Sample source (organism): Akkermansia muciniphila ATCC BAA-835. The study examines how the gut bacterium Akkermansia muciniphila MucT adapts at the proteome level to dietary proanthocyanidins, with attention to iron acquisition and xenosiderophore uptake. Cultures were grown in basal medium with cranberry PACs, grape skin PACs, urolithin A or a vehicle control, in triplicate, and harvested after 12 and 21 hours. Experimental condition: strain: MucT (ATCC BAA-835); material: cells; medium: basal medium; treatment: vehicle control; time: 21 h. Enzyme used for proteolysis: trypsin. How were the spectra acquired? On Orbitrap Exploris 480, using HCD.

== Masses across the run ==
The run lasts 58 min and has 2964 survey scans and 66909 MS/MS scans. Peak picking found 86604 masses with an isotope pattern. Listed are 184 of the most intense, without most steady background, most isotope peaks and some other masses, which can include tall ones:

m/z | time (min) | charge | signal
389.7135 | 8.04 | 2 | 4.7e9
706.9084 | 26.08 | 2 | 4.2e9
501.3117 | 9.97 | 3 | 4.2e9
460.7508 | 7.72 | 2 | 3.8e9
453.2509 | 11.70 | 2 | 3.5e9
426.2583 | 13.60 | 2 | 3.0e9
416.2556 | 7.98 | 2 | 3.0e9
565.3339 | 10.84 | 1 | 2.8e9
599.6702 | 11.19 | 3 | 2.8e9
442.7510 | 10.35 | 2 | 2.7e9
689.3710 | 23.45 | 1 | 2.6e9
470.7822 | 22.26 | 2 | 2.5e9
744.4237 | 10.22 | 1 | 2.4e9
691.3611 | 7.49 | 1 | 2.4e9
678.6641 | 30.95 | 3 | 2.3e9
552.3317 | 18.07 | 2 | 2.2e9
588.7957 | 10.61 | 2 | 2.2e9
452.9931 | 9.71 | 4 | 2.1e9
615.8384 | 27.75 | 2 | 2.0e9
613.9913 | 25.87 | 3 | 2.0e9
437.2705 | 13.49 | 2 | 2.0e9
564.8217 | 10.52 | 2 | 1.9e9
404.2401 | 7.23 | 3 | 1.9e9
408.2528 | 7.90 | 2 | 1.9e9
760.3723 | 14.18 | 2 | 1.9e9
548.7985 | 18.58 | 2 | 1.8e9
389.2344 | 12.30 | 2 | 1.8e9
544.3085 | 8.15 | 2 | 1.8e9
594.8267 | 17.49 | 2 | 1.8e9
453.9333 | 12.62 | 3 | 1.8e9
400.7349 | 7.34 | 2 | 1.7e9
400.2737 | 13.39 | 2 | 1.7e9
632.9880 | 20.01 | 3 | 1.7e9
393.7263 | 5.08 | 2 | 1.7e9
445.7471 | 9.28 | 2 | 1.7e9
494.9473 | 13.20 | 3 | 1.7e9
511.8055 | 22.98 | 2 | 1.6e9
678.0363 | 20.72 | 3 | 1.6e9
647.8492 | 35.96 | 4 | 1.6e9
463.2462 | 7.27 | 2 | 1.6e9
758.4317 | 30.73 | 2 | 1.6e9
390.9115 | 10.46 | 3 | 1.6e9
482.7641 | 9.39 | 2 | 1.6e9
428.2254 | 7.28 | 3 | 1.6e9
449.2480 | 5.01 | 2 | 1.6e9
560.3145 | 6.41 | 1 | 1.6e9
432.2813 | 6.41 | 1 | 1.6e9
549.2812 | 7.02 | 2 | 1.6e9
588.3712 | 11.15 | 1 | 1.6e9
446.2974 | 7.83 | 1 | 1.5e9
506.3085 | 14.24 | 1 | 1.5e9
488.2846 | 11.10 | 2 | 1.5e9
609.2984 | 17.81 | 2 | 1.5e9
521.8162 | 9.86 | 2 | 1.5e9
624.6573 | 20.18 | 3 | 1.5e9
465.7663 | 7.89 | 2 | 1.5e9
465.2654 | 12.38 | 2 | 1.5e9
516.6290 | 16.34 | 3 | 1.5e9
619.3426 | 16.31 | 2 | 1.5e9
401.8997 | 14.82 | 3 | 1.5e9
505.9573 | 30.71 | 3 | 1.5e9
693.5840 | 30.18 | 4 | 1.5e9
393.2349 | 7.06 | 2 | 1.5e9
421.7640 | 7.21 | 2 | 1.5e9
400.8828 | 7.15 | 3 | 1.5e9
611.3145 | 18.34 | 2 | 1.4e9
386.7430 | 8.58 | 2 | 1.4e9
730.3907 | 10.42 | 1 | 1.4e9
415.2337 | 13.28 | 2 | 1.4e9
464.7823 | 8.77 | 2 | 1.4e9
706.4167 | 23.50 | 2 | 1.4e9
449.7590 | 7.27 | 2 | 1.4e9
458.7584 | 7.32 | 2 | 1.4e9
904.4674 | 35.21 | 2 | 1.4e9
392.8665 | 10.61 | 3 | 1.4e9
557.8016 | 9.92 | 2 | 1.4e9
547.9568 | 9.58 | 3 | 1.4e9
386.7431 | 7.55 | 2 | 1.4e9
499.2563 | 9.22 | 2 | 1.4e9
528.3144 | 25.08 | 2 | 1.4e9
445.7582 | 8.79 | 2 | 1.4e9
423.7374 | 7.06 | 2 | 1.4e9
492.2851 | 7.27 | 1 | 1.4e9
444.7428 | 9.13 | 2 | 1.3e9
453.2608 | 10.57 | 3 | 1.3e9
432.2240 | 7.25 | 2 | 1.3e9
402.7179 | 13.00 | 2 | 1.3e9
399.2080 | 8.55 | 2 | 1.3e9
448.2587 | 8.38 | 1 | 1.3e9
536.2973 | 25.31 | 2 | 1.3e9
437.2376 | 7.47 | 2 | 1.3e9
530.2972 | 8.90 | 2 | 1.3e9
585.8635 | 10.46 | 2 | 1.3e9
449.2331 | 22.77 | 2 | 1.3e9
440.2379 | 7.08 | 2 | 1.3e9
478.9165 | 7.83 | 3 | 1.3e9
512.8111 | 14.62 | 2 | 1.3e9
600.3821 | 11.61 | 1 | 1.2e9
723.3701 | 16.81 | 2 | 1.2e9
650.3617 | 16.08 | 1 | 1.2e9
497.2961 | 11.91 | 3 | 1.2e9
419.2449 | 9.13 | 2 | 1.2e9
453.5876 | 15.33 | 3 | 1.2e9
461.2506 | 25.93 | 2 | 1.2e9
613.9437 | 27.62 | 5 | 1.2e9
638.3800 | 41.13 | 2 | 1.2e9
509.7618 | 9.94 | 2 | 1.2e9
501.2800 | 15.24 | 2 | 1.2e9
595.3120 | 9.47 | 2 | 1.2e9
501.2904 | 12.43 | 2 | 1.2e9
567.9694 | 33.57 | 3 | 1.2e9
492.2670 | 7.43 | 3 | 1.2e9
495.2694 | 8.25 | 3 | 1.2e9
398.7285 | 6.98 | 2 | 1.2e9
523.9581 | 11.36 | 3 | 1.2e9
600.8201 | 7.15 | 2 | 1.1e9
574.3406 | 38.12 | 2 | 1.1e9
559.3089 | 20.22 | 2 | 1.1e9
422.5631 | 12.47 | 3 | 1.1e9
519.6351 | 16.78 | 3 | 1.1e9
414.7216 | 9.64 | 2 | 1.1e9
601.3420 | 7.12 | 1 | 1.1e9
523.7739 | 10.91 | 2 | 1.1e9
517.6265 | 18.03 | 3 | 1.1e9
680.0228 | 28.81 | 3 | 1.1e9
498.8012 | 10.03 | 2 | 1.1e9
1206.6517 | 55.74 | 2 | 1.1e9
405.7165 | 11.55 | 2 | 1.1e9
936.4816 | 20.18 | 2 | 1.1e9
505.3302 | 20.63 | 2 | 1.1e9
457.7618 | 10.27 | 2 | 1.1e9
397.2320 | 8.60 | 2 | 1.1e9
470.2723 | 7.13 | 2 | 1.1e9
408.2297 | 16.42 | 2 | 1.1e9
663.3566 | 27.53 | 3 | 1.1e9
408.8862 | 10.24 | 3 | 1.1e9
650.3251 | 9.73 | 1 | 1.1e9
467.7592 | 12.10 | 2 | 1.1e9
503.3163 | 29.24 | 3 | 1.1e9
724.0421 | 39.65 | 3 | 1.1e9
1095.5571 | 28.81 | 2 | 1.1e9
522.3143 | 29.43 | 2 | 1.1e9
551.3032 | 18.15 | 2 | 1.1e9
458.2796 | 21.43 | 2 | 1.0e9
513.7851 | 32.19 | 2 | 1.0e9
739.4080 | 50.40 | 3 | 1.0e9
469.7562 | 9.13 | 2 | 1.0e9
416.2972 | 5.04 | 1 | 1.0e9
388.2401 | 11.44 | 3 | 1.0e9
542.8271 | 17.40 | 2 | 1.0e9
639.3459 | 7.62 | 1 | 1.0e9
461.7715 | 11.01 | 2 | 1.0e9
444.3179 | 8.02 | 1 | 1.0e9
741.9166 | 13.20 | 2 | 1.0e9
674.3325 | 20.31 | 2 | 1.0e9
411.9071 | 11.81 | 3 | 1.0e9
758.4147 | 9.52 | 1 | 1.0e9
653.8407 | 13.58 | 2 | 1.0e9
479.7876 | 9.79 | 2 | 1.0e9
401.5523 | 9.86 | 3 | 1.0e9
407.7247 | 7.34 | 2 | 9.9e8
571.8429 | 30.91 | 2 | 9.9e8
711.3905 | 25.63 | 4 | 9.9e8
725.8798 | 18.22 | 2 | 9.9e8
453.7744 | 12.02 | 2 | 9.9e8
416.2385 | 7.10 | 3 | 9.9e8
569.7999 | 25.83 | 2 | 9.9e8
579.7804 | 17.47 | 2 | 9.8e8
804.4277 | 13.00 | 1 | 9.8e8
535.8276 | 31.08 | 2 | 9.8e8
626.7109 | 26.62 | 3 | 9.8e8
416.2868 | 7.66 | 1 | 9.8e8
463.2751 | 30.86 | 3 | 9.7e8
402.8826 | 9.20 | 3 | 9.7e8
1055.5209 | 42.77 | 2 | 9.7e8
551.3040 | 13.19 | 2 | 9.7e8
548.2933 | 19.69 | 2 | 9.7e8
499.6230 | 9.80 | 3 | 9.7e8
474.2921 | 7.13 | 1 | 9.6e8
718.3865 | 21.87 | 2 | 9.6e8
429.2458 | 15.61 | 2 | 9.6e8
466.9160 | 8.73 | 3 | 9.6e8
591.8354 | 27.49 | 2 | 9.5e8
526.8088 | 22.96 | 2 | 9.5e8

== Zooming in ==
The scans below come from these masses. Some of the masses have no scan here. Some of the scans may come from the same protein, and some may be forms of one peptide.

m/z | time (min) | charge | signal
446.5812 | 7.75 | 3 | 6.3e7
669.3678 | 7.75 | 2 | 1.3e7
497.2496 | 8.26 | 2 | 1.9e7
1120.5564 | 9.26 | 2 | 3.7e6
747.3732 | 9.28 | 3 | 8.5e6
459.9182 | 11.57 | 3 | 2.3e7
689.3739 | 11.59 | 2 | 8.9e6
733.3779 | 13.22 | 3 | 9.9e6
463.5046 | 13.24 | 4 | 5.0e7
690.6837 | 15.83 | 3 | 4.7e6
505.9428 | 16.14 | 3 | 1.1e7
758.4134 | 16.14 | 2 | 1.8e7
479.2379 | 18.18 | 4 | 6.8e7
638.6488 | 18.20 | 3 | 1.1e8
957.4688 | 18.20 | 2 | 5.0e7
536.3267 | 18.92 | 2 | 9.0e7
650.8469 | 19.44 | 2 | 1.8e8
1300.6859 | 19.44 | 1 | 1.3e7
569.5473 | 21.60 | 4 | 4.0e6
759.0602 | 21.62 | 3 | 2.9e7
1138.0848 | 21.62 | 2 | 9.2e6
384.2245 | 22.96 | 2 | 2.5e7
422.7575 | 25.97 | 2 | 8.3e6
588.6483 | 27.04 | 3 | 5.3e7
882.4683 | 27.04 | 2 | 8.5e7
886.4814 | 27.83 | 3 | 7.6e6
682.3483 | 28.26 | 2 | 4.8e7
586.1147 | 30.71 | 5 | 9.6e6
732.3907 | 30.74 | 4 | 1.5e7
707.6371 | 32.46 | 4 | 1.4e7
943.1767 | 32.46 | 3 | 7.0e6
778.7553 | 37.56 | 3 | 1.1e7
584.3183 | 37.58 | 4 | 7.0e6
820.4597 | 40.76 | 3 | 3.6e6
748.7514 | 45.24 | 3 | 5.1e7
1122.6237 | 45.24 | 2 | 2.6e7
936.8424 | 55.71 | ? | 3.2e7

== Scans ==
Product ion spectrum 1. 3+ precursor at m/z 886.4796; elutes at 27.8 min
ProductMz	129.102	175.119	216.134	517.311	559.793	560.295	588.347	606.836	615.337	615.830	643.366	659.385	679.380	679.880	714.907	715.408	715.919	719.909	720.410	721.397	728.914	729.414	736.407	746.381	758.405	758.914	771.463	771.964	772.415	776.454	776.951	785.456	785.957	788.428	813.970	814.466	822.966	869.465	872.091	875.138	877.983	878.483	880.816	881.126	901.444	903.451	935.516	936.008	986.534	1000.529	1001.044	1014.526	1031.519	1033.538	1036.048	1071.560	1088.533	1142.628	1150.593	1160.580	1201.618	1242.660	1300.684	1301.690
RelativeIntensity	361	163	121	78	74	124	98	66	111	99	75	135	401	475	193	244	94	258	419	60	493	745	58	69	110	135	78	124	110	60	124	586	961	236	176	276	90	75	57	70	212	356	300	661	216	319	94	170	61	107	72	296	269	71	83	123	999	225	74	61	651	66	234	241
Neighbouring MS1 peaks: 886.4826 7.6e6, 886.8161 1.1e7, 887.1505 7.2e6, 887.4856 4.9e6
Interpreted peaks:
175.119: y1
517.311: y5
588.347: y6
659.385: y7
788.428: y8
903.451: y9
1031.519: y10
1088.533: y11
1201.618: y12
1300.684: y13
714.907: y14^2+
758.405: y15^2+
643.366: b5
772.415: b6
901.444: b7
1014.526: b8
1142.628: b9
615.337: b10^2+
679.380: b11^2+
728.914: b12^2+
785.456: b13^2+
813.970: b14^2+
877.983: b15^2+
935.516: b16^2+
719.909: b12-H2O^2+
720.410: b12-NH3^2+
776.454: b13-H2O^2+
776.951: b13-NH3^2+
986.534: a8
880.816: p-NH3^3+
216.134: KS internal
679.880: b11^2+ M+1
715.408: y14^2+ M+1
729.414: b12^2+ M+1
785.957: b13^2+ M+1
814.466: b14^2+ M+1
878.483: b15^2+ M+1
1301.690: y13 M+1
Leading candidate: LLRMEEELKSKVIGQDEAASAIAR 99%

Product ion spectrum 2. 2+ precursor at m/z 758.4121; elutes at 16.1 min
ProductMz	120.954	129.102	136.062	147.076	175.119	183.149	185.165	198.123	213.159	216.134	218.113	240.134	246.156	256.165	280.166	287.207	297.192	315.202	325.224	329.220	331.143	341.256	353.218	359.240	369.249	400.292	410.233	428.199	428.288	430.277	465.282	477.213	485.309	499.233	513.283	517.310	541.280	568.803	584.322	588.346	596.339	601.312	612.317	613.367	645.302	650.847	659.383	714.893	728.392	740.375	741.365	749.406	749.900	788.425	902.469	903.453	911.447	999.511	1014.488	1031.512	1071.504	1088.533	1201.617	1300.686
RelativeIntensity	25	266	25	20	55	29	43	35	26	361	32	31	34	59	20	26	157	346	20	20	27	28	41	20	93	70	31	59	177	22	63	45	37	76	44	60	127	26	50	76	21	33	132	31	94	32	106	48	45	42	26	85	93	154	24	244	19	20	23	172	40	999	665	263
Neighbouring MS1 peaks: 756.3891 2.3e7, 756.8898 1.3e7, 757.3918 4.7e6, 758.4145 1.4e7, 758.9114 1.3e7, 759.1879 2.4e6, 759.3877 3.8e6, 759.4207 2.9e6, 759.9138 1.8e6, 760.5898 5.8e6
Against scan 1, the neutral mass is about 1141.61 Da lighter. Shared peaks include that scan's y7, y8, y9, y10, y11, y12, y13 and y14^2+.
Interpreted peaks:
175.119: y1
246.156: y2
359.240: y3
430.277: y4
517.310: y5
588.346: y6
659.383: y7
788.425: y8
903.453: y9
1031.512: y10
1088.533: y11
1201.617: y12
601.312: y12^2+
1300.686: y13
650.847: y13^2+
714.893: y14^2+
216.134: b2
315.202: b3
428.288: b4
485.309: b5
613.367: b6
728.392: b7
999.511: b10
1014.488: y10-NH3
1071.504: y11-NH3
198.123: b2-H2O
297.192: b3-H2O
596.339: b6-NH3
911.447: b9-NH3
287.207: a3
400.292: a4
749.406: p-H2O^2+
749.900: p-NH3^2+
185.165: VI-CO internal
213.159: VI internal
256.165: AIA internal
341.256: KVI internal
Leading candidate: SKVIGQDEAASAIAR 99%

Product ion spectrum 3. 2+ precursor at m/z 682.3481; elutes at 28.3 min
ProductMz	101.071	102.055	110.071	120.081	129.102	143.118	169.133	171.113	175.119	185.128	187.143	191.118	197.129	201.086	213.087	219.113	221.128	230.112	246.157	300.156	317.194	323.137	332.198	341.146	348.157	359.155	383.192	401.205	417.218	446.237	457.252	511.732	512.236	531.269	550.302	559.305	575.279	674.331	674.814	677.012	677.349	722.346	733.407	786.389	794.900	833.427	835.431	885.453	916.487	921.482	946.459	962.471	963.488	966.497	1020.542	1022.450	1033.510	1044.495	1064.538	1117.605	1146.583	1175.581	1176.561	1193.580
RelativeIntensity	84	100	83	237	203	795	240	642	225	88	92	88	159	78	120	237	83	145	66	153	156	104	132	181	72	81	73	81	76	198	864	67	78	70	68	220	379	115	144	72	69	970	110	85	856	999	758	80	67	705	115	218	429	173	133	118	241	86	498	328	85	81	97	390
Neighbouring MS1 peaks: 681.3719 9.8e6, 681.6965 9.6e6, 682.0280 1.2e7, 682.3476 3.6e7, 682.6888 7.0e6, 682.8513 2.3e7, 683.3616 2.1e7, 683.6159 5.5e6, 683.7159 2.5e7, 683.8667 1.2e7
Interpreted peaks:
175.119: y1
246.157: y2
317.194: y3
446.237: y4
575.279: y5
722.346: y6
835.431: y7
963.488: y8
1064.538: y9
1193.580: y10
171.113: b2
300.156: b3
401.205: b4
946.459: y8-NH3
1176.561: y10-NH3
383.192: b4-H2O
512.236: b5-NH3
143.118: a2
201.086: EA internal
230.112: TQ internal
341.146: ETQ-H2O internal
359.155: ETQ internal
101.071: imm(Q)
102.055: imm(E)
120.081: imm(F)
Leading candidate: AVETQLFEEAAR 99%

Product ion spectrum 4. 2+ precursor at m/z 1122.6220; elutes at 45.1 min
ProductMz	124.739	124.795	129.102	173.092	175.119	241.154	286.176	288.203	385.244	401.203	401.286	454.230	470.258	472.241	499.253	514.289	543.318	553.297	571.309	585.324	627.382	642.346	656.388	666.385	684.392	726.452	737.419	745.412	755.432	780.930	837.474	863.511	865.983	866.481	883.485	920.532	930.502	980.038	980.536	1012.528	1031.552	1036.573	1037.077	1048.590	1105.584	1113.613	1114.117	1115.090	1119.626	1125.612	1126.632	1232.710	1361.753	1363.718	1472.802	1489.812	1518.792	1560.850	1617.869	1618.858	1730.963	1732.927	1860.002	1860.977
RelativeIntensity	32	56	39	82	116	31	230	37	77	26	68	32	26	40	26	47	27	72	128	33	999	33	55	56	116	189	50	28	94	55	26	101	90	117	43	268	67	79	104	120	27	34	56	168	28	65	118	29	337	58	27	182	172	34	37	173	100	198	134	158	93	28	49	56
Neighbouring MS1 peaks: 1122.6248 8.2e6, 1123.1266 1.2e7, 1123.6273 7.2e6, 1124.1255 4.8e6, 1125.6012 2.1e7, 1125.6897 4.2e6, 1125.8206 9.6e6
Interpreted peaks:
175.119: y1
288.203: y2
401.286: y3
627.382: y5
726.452: y6
863.511: y7
920.532: y8
1048.590: y9
1119.626: y10
1232.710: y11
1361.753: y12
1489.812: y13
745.412: y13^2+
1560.850: y14
780.930: y14^2+
837.474: y15^2+
1730.963: y16
865.983: y16^2+
1860.002: y17
930.502: y17^2+
980.038: y18^2+
1036.573: y19^2+
173.092: b2
286.176: b3
385.244: b4
514.289: b5
571.309: b6
684.392: b7
755.432: b8
883.485: b9
1012.528: b10
1125.612: b11
1518.792: b15
1617.869: b16
553.297: b6-H2O
666.385: b7-H2O
737.419: b8-H2O
1363.718: b14-H2O
543.318: a6
1113.613: p-H2O^2+
1114.117: p-NH3^2+
866.481: y16^2+ M+1
980.536: y18^2+ M+1
1037.077: y19^2+ M+1
Leading candidate: TAIVEGLAQEIAQGHVPELLR 99%

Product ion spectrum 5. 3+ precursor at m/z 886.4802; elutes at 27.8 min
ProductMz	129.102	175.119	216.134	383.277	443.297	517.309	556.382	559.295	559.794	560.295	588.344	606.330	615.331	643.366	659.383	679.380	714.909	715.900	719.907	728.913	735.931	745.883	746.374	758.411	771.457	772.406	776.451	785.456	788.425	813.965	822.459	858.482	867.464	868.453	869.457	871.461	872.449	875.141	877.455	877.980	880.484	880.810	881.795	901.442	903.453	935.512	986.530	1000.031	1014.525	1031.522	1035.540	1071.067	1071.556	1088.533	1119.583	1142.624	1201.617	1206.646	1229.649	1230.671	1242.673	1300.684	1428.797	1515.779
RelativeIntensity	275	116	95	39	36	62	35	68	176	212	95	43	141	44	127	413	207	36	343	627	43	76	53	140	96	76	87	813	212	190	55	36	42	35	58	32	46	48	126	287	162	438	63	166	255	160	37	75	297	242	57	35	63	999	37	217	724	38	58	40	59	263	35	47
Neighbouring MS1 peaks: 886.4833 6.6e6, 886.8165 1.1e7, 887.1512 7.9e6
Same precursor as scan 1 and at about the same time. Recurring here: that scan's y6, y7, y8, y9, y11, y12, y13 and y15^2+.
Interpreted peaks:
175.119: y1
517.309: y5
588.344: y6
659.383: y7
788.425: y8
903.453: y9
1088.533: y11
1201.617: y12
1300.684: y13
758.411: y15^2+
822.459: y16^2+
383.277: b3
643.366: b5
772.406: b6
901.442: b7
1014.525: b8
1142.624: b9
1229.649: b10
615.331: b10^2+
679.380: b11^2+
728.913: b12^2+
785.456: b13^2+
813.965: b14^2+
935.512: b16^2+
1000.031: b17^2+
1035.540: b18^2+
1071.067: b19^2+
1206.646: b22^2+
606.330: b10-H2O^2+
719.907: b12-H2O^2+
776.451: b13-H2O^2+
986.530: a8
880.484: p-H2O^3+
880.810: p-NH3^3+
216.134: KS internal
443.297: KSKV internal
Leading candidate: LLRMEEELKSKVIGQDEAASAIAR 99%

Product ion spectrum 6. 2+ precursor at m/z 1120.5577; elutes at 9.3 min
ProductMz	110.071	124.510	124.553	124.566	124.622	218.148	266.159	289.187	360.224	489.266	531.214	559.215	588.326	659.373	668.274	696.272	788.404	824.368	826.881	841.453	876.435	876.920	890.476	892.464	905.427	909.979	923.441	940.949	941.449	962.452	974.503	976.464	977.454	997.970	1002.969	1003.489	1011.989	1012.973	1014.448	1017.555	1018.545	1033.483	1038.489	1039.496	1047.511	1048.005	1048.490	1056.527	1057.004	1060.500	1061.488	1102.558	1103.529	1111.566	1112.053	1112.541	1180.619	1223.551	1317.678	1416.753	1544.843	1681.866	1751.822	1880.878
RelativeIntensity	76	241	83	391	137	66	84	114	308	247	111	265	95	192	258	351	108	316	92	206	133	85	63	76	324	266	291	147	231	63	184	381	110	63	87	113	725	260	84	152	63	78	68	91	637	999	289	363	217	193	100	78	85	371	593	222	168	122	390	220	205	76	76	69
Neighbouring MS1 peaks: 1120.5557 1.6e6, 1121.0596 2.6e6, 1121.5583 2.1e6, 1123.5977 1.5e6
Interpreted peaks:
218.148: y2
289.187: y3
360.224: y4
489.266: y5
588.326: y6
659.373: y7
788.404: y8
1017.555: y10
1180.619: y11
1317.678: y12
1416.753: y13
1544.843: y14
841.453: y15^2+
909.979: y16^2+
974.503: y17^2+
559.215: b4
696.272: b5
824.368: b6
923.441: b7
1060.500: b8
1223.551: b9
826.881: b13^2+
1751.822: b14
876.435: b14^2+
1880.878: b15
940.949: b15^2+
976.464: b16^2+
1011.989: b17^2+
1047.511: b18^2+
905.427: b7-H2O
1002.969: b17-H2O^2+
1003.489: b17-NH3^2+
1038.489: b18-H2O^2+
668.274: a5
1111.566: p-H2O^2+
1112.053: p-NH3^2+
266.159: HK internal
110.071: imm(H)
941.449: b15^2+ M+1
1048.005: b18^2+ M+1
Leading candidate: YEEHHKVHYTKEAVEAAAK 99%

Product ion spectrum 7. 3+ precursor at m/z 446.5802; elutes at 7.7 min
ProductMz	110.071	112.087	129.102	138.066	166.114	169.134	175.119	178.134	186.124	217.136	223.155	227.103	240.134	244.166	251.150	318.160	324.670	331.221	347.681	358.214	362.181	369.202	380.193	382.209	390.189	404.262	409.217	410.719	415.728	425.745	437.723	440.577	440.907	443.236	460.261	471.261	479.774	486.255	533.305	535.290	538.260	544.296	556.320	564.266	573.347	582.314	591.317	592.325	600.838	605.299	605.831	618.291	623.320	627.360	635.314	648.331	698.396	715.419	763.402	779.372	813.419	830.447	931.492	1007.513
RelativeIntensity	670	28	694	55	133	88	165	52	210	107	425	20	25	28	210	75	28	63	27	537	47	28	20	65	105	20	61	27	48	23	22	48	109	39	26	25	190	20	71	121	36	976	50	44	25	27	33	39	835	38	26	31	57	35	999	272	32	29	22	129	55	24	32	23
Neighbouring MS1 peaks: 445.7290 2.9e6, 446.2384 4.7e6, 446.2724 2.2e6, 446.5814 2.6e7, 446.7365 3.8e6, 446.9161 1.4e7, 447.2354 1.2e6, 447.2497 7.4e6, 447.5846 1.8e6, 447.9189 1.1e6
Interpreted peaks:
175.119: y1
331.221: y2
166.114: y2^2+
460.261: y3
573.347: y4
715.419: y6
358.214: y6^2+
830.447: y7
415.728: y7^2+
479.774: y8^2+
544.296: y9^2+
600.838: y10^2+
251.150: b2
380.193: b3
623.320: b5
347.681: b6^2+
1007.513: b9
582.314: b10^2+
443.236: y3-NH3
556.320: y4-NH3
627.360: y5-NH3
698.396: y6-NH3
813.419: y7-NH3
471.261: y8-NH3^2+
535.290: y9-H2O^2+
592.325: y10-NH3^2+
362.181: b3-H2O
605.299: b5-H2O
223.155: a2
440.577: p-H2O^3+
440.907: p-NH3^3+
486.255: IEKD internal
110.071: imm(H)
112.087: imm(R-NH3)
Leading candidate: HIEKDAALERR 99%
Probable second peptide in the scan: LMDEKTR, 2+, precursor 446.73. Ions: y3 404.262, y4 533.305, y5 648.331, y6 779.372

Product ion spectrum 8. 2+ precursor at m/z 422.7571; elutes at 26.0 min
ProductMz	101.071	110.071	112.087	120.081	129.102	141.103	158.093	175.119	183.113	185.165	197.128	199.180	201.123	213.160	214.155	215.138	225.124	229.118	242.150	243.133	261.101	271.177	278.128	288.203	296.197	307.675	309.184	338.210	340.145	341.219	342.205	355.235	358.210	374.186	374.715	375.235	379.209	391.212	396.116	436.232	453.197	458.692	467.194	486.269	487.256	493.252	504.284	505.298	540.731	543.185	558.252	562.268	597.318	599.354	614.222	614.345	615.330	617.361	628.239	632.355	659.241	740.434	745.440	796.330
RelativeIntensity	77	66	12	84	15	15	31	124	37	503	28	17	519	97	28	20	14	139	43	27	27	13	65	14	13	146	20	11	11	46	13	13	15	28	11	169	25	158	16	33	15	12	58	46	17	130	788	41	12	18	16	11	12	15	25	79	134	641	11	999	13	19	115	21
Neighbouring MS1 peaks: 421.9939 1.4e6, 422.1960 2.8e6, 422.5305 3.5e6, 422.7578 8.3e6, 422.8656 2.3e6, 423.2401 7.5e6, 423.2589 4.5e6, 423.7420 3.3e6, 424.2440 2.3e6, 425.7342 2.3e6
Interpreted peaks:
175.119: y1
278.128: y2
391.212: y3
632.355: y5
745.440: y6
213.160: b2
341.219: b3
158.093: y1-NH3
261.101: y2-NH3
374.186: y3-NH3
615.330: y5-NH3
185.165: a2
355.235: IQI internal
101.071: imm(Q)
112.087: imm(R-NH3)
Leading candidate: VIQILCR 99%

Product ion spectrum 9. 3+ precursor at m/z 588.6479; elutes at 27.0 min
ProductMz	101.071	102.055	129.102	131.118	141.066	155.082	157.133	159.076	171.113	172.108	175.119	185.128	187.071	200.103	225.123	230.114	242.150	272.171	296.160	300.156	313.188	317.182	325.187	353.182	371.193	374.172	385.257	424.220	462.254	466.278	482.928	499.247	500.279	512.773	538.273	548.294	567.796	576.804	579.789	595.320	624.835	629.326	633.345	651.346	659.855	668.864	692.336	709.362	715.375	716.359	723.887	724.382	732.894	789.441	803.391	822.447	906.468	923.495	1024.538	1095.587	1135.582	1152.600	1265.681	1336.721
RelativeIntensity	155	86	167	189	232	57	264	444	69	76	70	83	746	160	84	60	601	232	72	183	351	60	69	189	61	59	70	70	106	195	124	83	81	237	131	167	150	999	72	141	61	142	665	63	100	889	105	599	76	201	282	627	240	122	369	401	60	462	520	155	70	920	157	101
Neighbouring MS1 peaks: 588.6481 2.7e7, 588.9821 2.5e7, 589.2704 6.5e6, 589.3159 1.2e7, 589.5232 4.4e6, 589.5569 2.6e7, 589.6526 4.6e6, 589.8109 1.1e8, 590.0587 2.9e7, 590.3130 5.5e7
Interpreted peaks:
466.278: y3
595.320: y4
709.362: y5
822.447: y6
923.495: y7
462.254: y7^2+
1024.538: y8
512.773: y8^2+
1095.587: y9
548.294: y9^2+
1152.600: y10
576.804: y10^2+
1265.681: y11
633.345: y11^2+
1336.721: y12
668.864: y12^2+
732.894: y13^2+
789.441: y14^2+
187.071: b2
300.156: b3
499.247: b5
129.102: y1-H2O
692.336: y5-NH3
906.468: y7-NH3
1135.582: y10-NH3
567.796: y10-H2O^2+
624.835: y11-NH3^2+
659.855: y12-H2O^2+
723.887: y13-H2O^2+
724.382: y13-NH3^2+
651.346: b7-H2O
159.076: a2
157.133: AI-CO internal
171.113: IG internal
172.108: QA-CO internal
185.128: AI internal
200.103: QA internal
230.114: GAT internal
242.150: LQ internal
313.188: LQA internal
353.182: ELQ-H2O internal
371.193: ELQ internal
101.071: imm(Q)
102.055: imm(E)
Leading candidate: GELQAIGATTLNEYRK 99%

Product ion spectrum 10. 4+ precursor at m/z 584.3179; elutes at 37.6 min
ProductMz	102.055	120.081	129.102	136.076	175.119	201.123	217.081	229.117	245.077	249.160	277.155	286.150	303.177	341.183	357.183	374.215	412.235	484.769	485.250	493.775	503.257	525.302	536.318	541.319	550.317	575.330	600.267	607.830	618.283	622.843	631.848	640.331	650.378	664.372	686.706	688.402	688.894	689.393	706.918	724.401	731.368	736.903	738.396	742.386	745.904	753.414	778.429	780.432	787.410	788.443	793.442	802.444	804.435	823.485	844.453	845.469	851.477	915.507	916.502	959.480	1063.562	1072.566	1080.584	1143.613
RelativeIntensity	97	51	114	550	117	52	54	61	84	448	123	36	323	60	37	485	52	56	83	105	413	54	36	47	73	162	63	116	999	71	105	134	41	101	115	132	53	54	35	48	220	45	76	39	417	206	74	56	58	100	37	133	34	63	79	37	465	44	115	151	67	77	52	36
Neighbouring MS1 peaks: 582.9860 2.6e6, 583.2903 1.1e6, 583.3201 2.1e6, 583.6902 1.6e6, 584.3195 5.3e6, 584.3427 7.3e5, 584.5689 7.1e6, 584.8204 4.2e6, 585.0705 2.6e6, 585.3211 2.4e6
Interpreted peaks:
175.119: y1
303.177: y3
374.215: y4
503.257: y5
618.283: y6
731.368: y7
844.453: y8
959.480: y9
1072.566: y10
742.386: y14^2+
686.706: y19^3+
724.401: y20^3+
277.155: b2
738.396: b6
851.477: b7
1063.562: b9
631.848: b11^2+
745.904: b13^2+
802.444: b14^2+
916.502: b16^2+
286.150: y3-NH3
485.250: y5-H2O
622.843: b11-H2O^2+
736.903: b13-H2O^2+
793.442: b14-H2O^2+
249.160: a2
823.485: a7
201.123: ID-CO internal
217.081: DE-CO internal
229.117: ID internal
245.077: DE internal
341.183: PDK internal
525.302: PDKAI internal
640.331: PDKAID internal
102.055: imm(E)
120.081: imm(F)
136.076: imm(Y)
Leading candidate: YLTGRFLPDKAIDILDEAGAR 99%

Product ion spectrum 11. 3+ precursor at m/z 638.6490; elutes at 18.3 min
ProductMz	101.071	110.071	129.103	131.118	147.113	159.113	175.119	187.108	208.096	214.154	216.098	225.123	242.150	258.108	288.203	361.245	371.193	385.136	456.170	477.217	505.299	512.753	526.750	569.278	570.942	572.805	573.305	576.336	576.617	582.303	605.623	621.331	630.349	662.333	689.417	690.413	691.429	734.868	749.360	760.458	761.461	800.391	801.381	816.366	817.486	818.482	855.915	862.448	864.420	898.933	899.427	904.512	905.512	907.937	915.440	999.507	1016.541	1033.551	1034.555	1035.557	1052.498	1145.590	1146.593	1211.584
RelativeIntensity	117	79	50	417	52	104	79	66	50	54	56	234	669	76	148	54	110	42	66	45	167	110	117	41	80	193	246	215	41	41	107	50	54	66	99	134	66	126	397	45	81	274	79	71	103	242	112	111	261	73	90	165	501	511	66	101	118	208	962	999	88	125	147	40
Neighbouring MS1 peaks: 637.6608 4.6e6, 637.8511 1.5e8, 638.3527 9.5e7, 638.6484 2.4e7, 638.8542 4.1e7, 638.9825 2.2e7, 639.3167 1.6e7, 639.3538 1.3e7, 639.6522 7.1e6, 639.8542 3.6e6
Interpreted peaks:
175.119: y1
288.203: y2
662.333: y5
749.360: y6
862.448: y7
999.507: y8
1211.584: y10
734.868: y12^2+
800.391: y13^2+
864.420: y14^2+
576.617: y14^3+
907.937: y15^2+
605.623: y15^3+
187.108: b2
915.440: b8
1052.498: b9
526.750: b9^2+
855.915: y14-NH3^2+
898.933: y15-H2O^2+
899.427: y15-NH3^2+
159.113: a2
101.071: imm(Q)
110.071: imm(H)
Leading candidate: VSQMTRPDHISNMEIR 99%
Probable second peptide in the scan: LQESGALAGSTLK, 2+, precursor 637.85. Ions: y1 147.113, b2 242.150, y3 361.245, b3 371.193, y5 505.299, y6 576.336, y7 689.417, y8 760.458, y10 904.512, y11 1033.551

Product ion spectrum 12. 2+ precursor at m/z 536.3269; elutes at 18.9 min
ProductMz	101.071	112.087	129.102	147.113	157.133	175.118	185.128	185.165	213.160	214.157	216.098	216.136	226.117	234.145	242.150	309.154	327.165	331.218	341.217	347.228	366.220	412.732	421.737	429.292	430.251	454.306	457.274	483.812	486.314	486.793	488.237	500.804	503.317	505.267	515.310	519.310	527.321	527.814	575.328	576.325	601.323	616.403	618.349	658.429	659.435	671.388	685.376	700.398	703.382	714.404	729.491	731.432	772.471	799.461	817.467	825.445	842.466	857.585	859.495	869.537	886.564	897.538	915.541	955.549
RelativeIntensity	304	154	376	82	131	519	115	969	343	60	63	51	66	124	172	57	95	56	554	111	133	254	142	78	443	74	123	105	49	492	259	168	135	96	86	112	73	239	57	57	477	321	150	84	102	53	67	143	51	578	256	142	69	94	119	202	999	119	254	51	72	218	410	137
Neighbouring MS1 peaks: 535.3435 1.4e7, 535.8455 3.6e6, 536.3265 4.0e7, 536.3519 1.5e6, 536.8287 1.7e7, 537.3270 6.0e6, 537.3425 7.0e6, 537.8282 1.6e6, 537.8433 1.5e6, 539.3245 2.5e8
Relative to scan 8, this peptide measures about 227.14 Da heavier. Recurring here: scan 8's b2, b3 and y1. Moved by the same mass: scan 8's y2 to 505.267 (y3 here), y3 to 618.349 (y4 here), y5 to 859.495 (y6 here).
Interpreted peaks:
175.118: y1
331.218: y2
505.267: y3
618.349: y4
731.432: y5
366.220: y5^2+
859.495: y6
430.251: y6^2+
486.793: y7^2+
213.160: b2
341.217: b3
454.306: b4
897.538: b7
488.237: y3-NH3
601.323: y4-NH3
714.404: y5-NH3
842.466: y6-NH3
421.737: y6-NH3^2+
955.549: y7-NH3
185.165: a2
869.537: a7
527.321: p-H2O^2+
527.814: p-NH3^2+
214.157: IQ-CO internal
242.150: IQ internal
101.071: imm(Q)
112.087: imm(R-NH3)
Leading candidate: VIQILC[Propionamide]RR 90%

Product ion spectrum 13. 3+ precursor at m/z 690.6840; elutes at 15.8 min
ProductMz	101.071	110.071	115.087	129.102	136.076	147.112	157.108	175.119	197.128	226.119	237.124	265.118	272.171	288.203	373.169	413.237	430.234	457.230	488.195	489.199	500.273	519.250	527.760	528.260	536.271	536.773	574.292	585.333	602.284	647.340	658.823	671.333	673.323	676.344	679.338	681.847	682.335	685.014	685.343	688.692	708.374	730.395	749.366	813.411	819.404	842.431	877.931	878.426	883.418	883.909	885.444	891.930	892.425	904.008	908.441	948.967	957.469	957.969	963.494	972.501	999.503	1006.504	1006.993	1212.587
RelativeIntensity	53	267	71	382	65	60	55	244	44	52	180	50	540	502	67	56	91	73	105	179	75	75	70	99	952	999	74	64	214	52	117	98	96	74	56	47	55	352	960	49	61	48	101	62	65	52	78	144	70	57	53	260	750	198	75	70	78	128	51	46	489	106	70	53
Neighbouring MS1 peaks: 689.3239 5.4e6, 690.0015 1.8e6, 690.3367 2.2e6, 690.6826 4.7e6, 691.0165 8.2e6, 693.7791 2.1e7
Relative to scan 11, this peptide measures about 156.11 Da heavier. Recurring here: scan 11's y1, y2, y6 and y8.
Interpreted peaks:
175.119: y1
288.203: y2
749.366: y6
999.503: y8
957.469: y16^2+
430.234: b7^2+
536.271: b9^2+
891.930: b15^2+
157.108: y1-H2O
685.343: b6-H2O
842.431: b7-NH3
527.760: b9-NH3^2+
685.014: p-NH3^3+
101.071: imm(Q)
110.071: imm(H)
536.773: b9^2+ M+1
957.969: y16^2+ M+1
Leading candidate: RVSQMTRPDHISNMEIR 90%

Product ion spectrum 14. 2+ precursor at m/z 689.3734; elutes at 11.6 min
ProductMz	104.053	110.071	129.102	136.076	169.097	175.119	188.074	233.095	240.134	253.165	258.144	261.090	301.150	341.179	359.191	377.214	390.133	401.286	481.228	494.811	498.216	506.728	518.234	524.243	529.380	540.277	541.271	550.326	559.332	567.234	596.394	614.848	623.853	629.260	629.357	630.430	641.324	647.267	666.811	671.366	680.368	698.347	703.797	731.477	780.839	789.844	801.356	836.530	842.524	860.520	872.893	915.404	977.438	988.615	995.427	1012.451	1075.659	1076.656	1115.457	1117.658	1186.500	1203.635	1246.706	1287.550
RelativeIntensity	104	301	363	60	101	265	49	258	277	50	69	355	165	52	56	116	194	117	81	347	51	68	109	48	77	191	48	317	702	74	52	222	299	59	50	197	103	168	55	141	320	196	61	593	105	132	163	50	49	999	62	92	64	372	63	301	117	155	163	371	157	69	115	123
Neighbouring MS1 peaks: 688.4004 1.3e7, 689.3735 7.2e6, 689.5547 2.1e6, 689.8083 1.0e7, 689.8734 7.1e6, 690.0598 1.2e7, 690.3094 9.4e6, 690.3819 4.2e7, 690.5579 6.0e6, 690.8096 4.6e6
Interpreted peaks:
175.119: y1
401.286: y3
529.380: y4
630.430: y5
731.477: y6
860.520: y7
988.615: y8
494.811: y8^2+
1117.658: y9
559.332: y9^2+
1246.706: y10
623.853: y10^2+
261.090: b2
390.133: b3
647.267: b5
1203.635: b10
550.326: y9-H2O^2+
614.848: y10-H2O^2+
629.260: b5-H2O
233.095: a2
680.368: p-H2O^2+
240.134: EK-H2O internal
258.144: EK internal
341.179: KET-H2O internal
359.191: KET internal
104.053: imm(M)
Leading candidate: MEEKETTKLLR 99%
Probable second peptide in the scan: LRKCQNCGSSTPGHTACPNCGTYTTR, 4+, precursor 689.81. Ions: y3 377.214, y4 540.277, b5 629.357, y5 641.324, y6 698.347, y7 801.356, y8 915.404, y9 1012.451, y10 1115.457, y11 1186.500, y12 1287.550

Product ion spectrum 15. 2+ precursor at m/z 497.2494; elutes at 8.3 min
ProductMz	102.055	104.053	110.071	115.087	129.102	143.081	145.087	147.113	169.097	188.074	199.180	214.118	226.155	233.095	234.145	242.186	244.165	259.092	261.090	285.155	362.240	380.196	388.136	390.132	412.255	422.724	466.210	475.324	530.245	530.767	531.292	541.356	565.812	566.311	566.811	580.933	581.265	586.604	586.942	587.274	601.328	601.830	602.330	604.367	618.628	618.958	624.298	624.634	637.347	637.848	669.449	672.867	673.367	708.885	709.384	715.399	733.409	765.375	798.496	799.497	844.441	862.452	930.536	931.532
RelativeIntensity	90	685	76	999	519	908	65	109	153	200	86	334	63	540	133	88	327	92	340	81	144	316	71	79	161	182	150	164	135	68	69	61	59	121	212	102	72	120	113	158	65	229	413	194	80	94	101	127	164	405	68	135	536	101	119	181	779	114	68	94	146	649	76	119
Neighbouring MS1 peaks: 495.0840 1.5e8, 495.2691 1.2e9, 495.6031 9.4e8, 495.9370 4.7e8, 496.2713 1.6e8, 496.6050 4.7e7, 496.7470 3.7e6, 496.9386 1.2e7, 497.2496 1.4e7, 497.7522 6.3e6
Interpreted peaks:
147.113: y1
234.145: y2
362.240: y3
475.324: y4
604.367: y5
733.409: y6
862.452: y7
261.090: b2
390.132: b3
129.102: y1-H2O
715.399: y6-H2O
844.441: y7-H2O
422.724: y7-H2O^2+
233.095: a2
388.136: EEE internal
102.055: imm(E)
104.053: imm(M)
Leading candidate: MEEELKSK 99%

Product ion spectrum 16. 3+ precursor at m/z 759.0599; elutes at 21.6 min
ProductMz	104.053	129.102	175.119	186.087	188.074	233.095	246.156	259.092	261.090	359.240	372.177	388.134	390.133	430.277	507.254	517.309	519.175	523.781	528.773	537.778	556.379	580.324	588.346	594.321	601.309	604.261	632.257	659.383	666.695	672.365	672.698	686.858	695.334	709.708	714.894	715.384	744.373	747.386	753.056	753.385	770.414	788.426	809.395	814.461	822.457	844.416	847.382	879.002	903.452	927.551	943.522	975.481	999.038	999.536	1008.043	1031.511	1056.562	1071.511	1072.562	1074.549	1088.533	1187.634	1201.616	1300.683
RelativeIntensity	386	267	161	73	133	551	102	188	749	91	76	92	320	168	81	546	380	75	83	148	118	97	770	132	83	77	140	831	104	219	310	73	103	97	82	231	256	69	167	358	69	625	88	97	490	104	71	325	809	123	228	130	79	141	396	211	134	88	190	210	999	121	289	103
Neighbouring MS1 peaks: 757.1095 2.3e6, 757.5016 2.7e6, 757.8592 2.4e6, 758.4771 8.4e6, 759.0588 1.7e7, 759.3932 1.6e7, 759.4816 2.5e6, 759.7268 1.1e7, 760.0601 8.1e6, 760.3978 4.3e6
Relative to scan 1, this peptide measures about 382.26 Da lighter. The peaks in common include scan 1's y7, y8, y9, y10, y11, y12, y13 and y14^2+. Shifted by that mass, divided by the ion's charge: that scan's b7 to 519.175 (b4 here), b8 to 632.257 (b5 here), b12^2+ to 537.778 (b9^2+ here), b13^2+ to 594.321 (b10^2+ here), b15^2+ to 686.858 (b12^2+ here).
Interpreted peaks:
175.119: y1
246.156: y2
359.240: y3
430.277: y4
517.309: y5
588.346: y6
659.383: y7
788.426: y8
903.452: y9
1031.511: y10
1088.533: y11
1201.616: y12
601.309: y12^2+
1300.683: y13
714.894: y14^2+
822.457: y16^2+
879.002: y17^2+
943.522: y18^2+
1008.043: y19^2+
672.365: y19^3+
1072.562: y20^2+
261.090: b2
390.133: b3
519.175: b4
632.257: b5
847.382: b7
975.481: b8
1074.549: b9
537.778: b9^2+
1187.634: b10
594.321: b10^2+
686.858: b12^2+
744.373: b13^2+
844.416: b15^2+
770.414: y8-H2O
507.254: y10-H2O^2+
1071.511: y11-NH3
999.038: y19-H2O^2+
999.536: y19-NH3^2+
528.773: b9-H2O^2+
233.095: a2
604.261: a5
753.056: p-H2O^3+
753.385: p-NH3^3+
186.087: GQ internal
259.092: EE internal
372.177: EEL internal
388.134: EEE internal
104.053: imm(M)
672.698: y19^3+ M+1
Leading candidate: MEEELKSKVIGQDEAASAIAR 99%

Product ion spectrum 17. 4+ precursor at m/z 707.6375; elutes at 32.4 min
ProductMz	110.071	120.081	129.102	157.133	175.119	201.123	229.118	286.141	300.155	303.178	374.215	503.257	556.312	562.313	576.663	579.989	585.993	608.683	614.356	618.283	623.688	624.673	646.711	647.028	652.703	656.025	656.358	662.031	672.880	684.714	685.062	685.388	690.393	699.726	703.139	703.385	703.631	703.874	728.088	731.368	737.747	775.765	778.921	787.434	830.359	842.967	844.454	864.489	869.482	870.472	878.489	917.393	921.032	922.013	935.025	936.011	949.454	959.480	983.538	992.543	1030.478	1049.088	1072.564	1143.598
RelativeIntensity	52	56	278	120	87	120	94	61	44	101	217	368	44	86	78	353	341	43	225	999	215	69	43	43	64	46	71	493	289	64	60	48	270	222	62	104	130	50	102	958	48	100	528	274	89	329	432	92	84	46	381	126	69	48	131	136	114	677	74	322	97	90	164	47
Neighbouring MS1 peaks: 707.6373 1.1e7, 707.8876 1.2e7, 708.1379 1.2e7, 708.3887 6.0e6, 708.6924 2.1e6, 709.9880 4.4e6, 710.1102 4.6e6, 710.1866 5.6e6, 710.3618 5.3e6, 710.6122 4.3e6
Relative to scan 10, this peptide measures about 493.28 Da heavier. Recurring here: scan 10's y3, y4, y5, y6, y7, y8, y9 and y10. Shifted by that mass, divided by the ion's charge: that scan's b11^2+ to 878.489 (b15^2+ here), b13^2+ to 992.543 (b17^2+ here), b14^2+ to 1049.088 (b18^2+ here).
Interpreted peaks:
175.119: y1
303.178: y3
374.215: y4
503.257: y5
618.283: y6
731.368: y7
844.454: y8
959.480: y9
1072.564: y10
1143.598: y11
201.123: b2
672.880: b11^2+
778.921: b13^2+
842.967: b14^2+
562.313: b14^3+
878.489: b15^2+
585.993: b15^3+
935.025: b16^2+
623.688: b16^3+
992.543: b17^2+
662.031: b17^3+
1049.088: b18^2+
699.726: b18^3+
775.765: b20^3+
869.482: b15-H2O^2+
983.538: b17-H2O^2+
703.139: p-H2O^4+
703.385: p-NH3^4+
229.118: ID internal
300.155: AID internal
110.071: imm(H)
120.081: imm(F)
703.631: p-NH3^4+ M+1
Leading candidate: LSHRYLTGRFLPDKAIDILDEAGAR 99%

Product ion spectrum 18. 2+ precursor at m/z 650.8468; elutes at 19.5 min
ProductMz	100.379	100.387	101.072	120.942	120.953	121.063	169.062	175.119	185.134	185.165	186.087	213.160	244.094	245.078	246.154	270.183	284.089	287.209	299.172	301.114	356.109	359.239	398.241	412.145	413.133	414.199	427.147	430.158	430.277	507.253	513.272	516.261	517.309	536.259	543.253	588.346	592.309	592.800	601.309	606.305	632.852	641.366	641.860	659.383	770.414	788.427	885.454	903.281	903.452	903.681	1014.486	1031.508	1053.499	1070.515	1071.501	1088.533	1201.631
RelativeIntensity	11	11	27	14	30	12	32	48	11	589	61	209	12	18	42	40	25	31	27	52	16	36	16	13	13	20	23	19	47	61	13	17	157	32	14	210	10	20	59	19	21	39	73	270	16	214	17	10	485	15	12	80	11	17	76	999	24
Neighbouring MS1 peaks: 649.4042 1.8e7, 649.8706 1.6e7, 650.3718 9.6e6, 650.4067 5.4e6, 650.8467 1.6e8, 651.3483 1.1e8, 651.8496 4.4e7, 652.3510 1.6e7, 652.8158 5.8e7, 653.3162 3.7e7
Compared with scan 2, this peptide measures about 215.13 Da lighter. Shared peaks include scan 2's y6, y7, y8, y9, y10, y11, y12 and y12^2+. Shifted by that mass: that scan's b4 to 213.160 (b2 here), b5 to 270.183 (b3 here), b6 to 398.241 (b4 here), b7 to 513.272 (b5 here).
Interpreted peaks:
175.119: y1
246.154: y2
359.239: y3
430.277: y4
517.309: y5
588.346: y6
659.383: y7
788.427: y8
903.452: y9
1031.508: y10
516.261: y10^2+
1088.533: y11
1201.631: y12
601.309: y12^2+
213.160: b2
270.183: b3
398.241: b4
513.272: b5
641.366: y7-H2O
770.414: y8-H2O
1014.486: y10-NH3
507.253: y10-H2O^2+
1070.515: y11-H2O
1071.501: y11-NH3
536.259: y11-NH3^2+
592.309: y12-H2O^2+
592.800: y12-NH3^2+
185.165: a2
186.087: GQ internal
244.094: QD internal
245.078: DE internal
299.172: IGQ internal
301.114: GQD internal
414.199: IGQD internal
430.158: GQDE internal
101.072: imm(Q)
Leading candidate: VIGQDEAASAIAR 99%

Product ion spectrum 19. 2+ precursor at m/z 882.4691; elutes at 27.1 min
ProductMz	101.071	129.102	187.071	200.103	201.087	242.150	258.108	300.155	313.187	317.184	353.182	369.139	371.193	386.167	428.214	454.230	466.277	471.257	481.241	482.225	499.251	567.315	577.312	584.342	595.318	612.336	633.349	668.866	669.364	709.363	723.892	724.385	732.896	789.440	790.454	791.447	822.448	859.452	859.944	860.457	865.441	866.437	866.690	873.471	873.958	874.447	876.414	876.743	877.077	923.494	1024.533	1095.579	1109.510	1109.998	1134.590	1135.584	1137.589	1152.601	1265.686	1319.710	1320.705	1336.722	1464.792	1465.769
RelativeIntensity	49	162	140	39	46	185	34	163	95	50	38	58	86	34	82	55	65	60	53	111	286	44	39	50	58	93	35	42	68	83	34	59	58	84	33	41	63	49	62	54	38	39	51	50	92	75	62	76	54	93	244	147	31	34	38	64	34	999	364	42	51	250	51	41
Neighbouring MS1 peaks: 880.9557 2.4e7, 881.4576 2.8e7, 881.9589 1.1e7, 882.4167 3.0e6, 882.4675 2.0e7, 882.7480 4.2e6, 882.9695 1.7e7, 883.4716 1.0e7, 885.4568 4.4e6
The same neutral mass as scan 9, in a different charge state and at about the same time. The peaks in common include scan 9's y9, y10, y11, y11^2+, y12, y12^2+, y13^2+ and y14^2+.
Interpreted peaks:
466.277: y3
595.318: y4
709.363: y5
822.448: y6
923.494: y7
1095.579: y9
1152.601: y10
1265.686: y11
633.349: y11^2+
1336.722: y12
668.866: y12^2+
1464.792: y13
732.896: y13^2+
789.440: y14^2+
187.071: b2
300.155: b3
428.214: b4
499.251: b5
612.336: b6
669.364: b7
129.102: y1-H2O
577.312: y4-H2O
1134.590: y10-H2O
1135.584: y10-NH3
723.892: y13-H2O^2+
724.385: y13-NH3^2+
481.241: b5-H2O
482.225: b5-NH3
471.257: a5
584.342: a6
873.471: p-H2O^2+
873.958: p-NH3^2+
200.103: QA internal
242.150: LQ internal
313.187: LQA internal
353.182: ELQ-H2O internal
371.193: ELQ internal
101.071: imm(Q)
Leading candidate: GELQAIGATTLNEYRK 99%

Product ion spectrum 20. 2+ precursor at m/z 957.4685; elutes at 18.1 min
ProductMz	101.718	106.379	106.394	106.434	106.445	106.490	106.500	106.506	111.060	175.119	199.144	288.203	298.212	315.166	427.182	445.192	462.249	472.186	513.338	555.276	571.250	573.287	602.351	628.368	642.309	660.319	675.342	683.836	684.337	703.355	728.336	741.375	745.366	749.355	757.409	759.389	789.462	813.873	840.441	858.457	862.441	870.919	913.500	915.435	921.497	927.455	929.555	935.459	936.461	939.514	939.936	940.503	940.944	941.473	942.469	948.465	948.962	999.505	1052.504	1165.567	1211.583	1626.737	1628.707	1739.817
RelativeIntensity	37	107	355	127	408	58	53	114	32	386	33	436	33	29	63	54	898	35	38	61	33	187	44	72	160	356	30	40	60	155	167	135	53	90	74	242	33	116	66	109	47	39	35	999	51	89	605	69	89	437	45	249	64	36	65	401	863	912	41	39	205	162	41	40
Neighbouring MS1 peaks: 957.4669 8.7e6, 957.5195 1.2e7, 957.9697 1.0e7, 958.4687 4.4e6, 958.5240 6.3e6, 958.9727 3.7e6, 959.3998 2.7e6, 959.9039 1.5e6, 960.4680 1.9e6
The same neutral mass as scan 11, in a different charge state and at about the same time. Recurring here: that scan's b8, y1, y2, y6, y7, y8 and y10.
Interpreted peaks:
175.119: y1
288.203: y2
749.355: y6
862.441: y7
999.505: y8
1211.583: y10
315.166: b3
703.355: b6
915.435: b8
1165.567: b10
683.836: b12^2+
1626.737: b14
813.873: b14^2+
1739.817: b15
675.342: y11-H2O^2+
948.465: p-H2O^2+
948.962: p-NH3^2+
684.337: b12^2+ M+1
Leading candidate: VSQMTRPDHISNMEIR 99%

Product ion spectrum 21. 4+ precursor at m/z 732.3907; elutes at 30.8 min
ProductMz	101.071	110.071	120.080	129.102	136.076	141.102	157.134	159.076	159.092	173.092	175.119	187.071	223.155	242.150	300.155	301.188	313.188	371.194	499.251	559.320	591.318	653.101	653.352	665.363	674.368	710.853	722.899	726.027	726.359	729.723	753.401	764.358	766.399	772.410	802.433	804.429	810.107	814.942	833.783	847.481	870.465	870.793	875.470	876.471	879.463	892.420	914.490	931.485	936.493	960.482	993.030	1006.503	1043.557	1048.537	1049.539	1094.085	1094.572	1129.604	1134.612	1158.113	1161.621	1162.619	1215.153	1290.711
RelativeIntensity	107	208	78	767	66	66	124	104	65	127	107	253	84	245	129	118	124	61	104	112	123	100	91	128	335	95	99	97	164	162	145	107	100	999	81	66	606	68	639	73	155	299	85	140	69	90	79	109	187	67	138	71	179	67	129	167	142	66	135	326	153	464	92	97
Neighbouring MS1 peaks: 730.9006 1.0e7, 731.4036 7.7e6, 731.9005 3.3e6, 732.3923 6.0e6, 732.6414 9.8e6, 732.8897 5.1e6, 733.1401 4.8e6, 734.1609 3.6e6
Against scan 19, this peptide measures about 1162.61 Da heavier. Shared peaks include scan 19's b2, b3 and b5.
Interpreted peaks:
175.119: y1
559.320: y5
931.485: y8
591.318: y10^2+
814.942: y13^2+
879.463: y14^2+
936.493: y15^2+
993.030: y16^2+
1043.557: y17^2+
1094.085: y18^2+
729.723: y18^3+
1129.604: y19^2+
753.401: y19^3+
1158.113: y20^2+
772.410: y20^3+
810.107: y21^3+
833.783: y22^3+
876.471: y23^3+
187.071: b2
300.155: b3
499.251: b5
870.465: y14-H2O^2+
159.076: a2
173.092: AT internal
242.150: LQ internal
313.188: LQA internal
371.194: ELQ internal
101.071: imm(Q)
110.071: imm(H)
136.076: imm(Y)
Leading candidate: GELQAIGATTLNEYRKHIEKDAALER 99%

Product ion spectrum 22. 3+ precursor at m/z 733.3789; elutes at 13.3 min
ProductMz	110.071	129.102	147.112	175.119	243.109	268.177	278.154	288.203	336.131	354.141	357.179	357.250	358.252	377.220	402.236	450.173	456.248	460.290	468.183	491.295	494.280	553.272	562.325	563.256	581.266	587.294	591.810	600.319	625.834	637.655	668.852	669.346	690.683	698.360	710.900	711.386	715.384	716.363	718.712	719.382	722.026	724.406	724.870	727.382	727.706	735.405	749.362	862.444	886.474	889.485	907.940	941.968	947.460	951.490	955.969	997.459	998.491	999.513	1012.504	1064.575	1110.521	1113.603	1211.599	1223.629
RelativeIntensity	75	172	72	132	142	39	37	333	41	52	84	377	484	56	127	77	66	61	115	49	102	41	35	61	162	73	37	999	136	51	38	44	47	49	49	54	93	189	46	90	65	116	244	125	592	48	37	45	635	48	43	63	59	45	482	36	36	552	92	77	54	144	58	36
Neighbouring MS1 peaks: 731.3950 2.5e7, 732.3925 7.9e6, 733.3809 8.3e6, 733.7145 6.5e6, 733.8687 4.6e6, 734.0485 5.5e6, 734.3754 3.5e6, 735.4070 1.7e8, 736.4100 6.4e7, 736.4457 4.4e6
Relative to scan 13, this peptide measures about 128.08 Da heavier. Recurring here: that scan's y1, y2, y6 and y8. Shifted by that mass, divided by the ion's charge: scan 13's b7^2+ to 494.280 (b8^2+ here), b9^2+ to 600.319 (b10^2+ here), b15^2+ to 955.969 (b16^2+ here).
Interpreted peaks:
175.119: y1
288.203: y2
749.362: y6
862.444: y7
999.513: y8
907.940: y15^2+
690.683: y17^3+
494.280: b8^2+
600.319: b10^2+
668.852: b11^2+
955.969: b16^2+
1012.504: b17^2+
268.177: b2-NH3
591.810: b10-NH3^2+
947.460: b16-NH3^2+
727.382: p-H2O^3+
727.706: p-NH3^3+
110.071: imm(H)
Leading candidate: KRVSQMTRPDHISNMEIR 90%
Probable second peptide in the scan: ESHNLPTTGQLNR, 2+, precursor 733.87. Ions: b3 354.141, b4 468.183, b5 581.266, y8 886.474, y10 1113.603

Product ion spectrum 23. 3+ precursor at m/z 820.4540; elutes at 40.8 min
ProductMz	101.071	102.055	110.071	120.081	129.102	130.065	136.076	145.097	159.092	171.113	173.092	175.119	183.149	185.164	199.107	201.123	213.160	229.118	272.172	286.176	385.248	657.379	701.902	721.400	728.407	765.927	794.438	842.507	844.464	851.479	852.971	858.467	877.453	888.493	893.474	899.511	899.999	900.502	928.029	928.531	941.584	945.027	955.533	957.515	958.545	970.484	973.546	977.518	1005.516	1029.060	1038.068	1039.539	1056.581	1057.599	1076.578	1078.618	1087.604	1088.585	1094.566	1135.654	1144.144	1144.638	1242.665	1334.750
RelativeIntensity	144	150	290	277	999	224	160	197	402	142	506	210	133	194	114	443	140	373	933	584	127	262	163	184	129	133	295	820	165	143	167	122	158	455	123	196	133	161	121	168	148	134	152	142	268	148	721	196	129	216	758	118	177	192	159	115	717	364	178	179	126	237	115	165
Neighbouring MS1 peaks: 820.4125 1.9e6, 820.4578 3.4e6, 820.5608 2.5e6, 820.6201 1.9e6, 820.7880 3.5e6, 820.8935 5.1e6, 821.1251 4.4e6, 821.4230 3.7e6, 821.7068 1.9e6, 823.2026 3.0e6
Relative to scan 4, this peptide measures about 215.11 Da heavier. The peaks in common include that scan's b2, b3 and b4. Shifted by that mass, divided by the ion's charge: that scan's y5 to 842.507 (y7 here), y6 to 941.584 (y8 here), y8 to 1135.654 (y10 here), y10 to 1334.750 (y12 here), y13^2+ to 852.971 (y15^2+ here).
Interpreted peaks:
842.507: y7
941.584: y8
1135.654: y10
1334.750: y12
852.971: y15^2+
888.493: y16^2+
945.027: y17^2+
973.546: y18^2+
1038.068: y19^2+
1087.604: y20^2+
1144.144: y21^2+
173.092: b2
286.176: b3
385.248: b4
129.102: y1-H2O
844.464: y15-NH3^2+
1029.060: y19-H2O^2+
145.097: a2
101.071: imm(Q)
102.055: imm(E)
110.071: imm(H)
1144.638: y21^2+ M+1
Leading candidate: TAIVEGLAQEIAQGHVPELLRSK 90%

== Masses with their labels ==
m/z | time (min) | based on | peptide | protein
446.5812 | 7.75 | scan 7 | HIEKDAALERR | ATPase AAA-2 domain protein (B2ULB6)
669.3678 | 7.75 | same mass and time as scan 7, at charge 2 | HIEKDAALERR | ATPase AAA-2 domain protein (B2ULB6)
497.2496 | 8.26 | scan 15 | MEEELKSK | ATPase AAA-2 domain protein (B2ULB6)
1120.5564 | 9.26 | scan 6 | YEEHHKVHYTKEAVEAAAK | ATPase AAA-2 domain protein (B2ULB6)
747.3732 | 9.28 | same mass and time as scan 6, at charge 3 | YEEHHKVHYTKEAVEAAAK | ATPase AAA-2 domain protein (B2ULB6)
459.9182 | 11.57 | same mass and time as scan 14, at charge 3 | MEEKETTKLLR | ATPase AAA-2 domain protein (B2ULB6)
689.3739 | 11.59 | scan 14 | MEEKETTKLLR | ATPase AAA-2 domain protein (B2ULB6)
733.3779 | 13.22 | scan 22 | KRVSQMTRPDHISNMEIR | ATPase AAA-2 domain protein (B2ULB6)
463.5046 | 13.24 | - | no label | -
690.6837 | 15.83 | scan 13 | RVSQMTRPDHISNMEIR | ATPase AAA-2 domain protein (B2ULB6)
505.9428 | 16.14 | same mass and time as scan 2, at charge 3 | SKVIGQDEAASAIAR | ATPase AAA-2 domain protein (B2ULB6)
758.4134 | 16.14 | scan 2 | SKVIGQDEAASAIAR | ATPase AAA-2 domain protein (B2ULB6)
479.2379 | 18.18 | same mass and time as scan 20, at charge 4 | VSQMTRPDHISNMEIR | ATPase AAA-2 domain protein (B2ULB6)
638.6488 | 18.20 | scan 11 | VSQMTRPDHISNMEIR | ATPase AAA-2 domain protein (B2ULB6)
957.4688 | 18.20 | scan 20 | VSQMTRPDHISNMEIR | ATPase AAA-2 domain protein (B2ULB6)
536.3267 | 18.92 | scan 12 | VIQILC[Propionamide]RR | ATPase AAA-2 domain protein (B2ULB6)
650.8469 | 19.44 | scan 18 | VIGQDEAASAIAR | ATPase AAA-2 domain protein (B2ULB6)
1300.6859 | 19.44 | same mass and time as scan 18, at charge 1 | VIGQDEAASAIAR | ATPase AAA-2 domain protein (B2ULB6)
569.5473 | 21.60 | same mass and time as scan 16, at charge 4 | MEEELKSKVIGQDEAASAIAR | ATPase AAA-2 domain protein (B2ULB6)
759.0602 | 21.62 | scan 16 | MEEELKSKVIGQDEAASAIAR | ATPase AAA-2 domain protein (B2ULB6)
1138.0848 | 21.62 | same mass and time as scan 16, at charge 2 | MEEELKSKVIGQDEAASAIAR | ATPase AAA-2 domain protein (B2ULB6)
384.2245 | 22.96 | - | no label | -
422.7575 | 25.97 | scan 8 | VIQILCR | ATPase AAA-2 domain protein (B2ULB6)
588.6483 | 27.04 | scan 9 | GELQAIGATTLNEYRK | ATPase AAA-2 domain protein (B2ULB6)
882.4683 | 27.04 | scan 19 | GELQAIGATTLNEYRK | ATPase AAA-2 domain protein (B2ULB6)
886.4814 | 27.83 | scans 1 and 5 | LLRMEEELKSKVIGQDEAASAIAR | ATPase AAA-2 domain protein (B2ULB6)
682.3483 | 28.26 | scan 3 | AVETQLFEEAAR | ATPase AAA-2 domain protein (B2ULB6)
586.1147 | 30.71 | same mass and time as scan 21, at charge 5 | GELQAIGATTLNEYRKHIEKDAALER | ATPase AAA-2 domain protein (B2ULB6)
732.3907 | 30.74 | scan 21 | GELQAIGATTLNEYRKHIEKDAALER | ATPase AAA-2 domain protein (B2ULB6)
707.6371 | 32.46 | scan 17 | LSHRYLTGRFLPDKAIDILDEAGAR | ATPase AAA-2 domain protein (B2ULB6)
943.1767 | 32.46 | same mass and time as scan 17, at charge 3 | LSHRYLTGRFLPDKAIDILDEAGAR | ATPase AAA-2 domain protein (B2ULB6)
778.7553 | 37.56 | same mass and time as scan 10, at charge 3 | YLTGRFLPDKAIDILDEAGAR | ATPase AAA-2 domain protein (B2ULB6)
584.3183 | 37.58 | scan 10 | YLTGRFLPDKAIDILDEAGAR | ATPase AAA-2 domain protein (B2ULB6)
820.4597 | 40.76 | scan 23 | TAIVEGLAQEIAQGHVPELLRSK | ATPase AAA-2 domain protein (B2ULB6)
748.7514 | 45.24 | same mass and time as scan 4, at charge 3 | TAIVEGLAQEIAQGHVPELLR | ATPase AAA-2 domain protein (B2ULB6)
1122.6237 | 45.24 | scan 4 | TAIVEGLAQEIAQGHVPELLR | ATPase AAA-2 domain protein (B2ULB6)
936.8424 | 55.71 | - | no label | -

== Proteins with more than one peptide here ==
- Scans 1, 2, 3, 4, 5, 6, 7, 8, 9, 10, 11, 12, 13, 14, 15, 16, 17, 18, 19, 20, 21, 22 and 23: 20 peptides of ATPase AAA-2 domain protein (Amuc_0059, B2ULB6). These scans cover residues 221-228, 244-266, 336-362, 387-448, 459-470 and 520-551 of its 860 residues.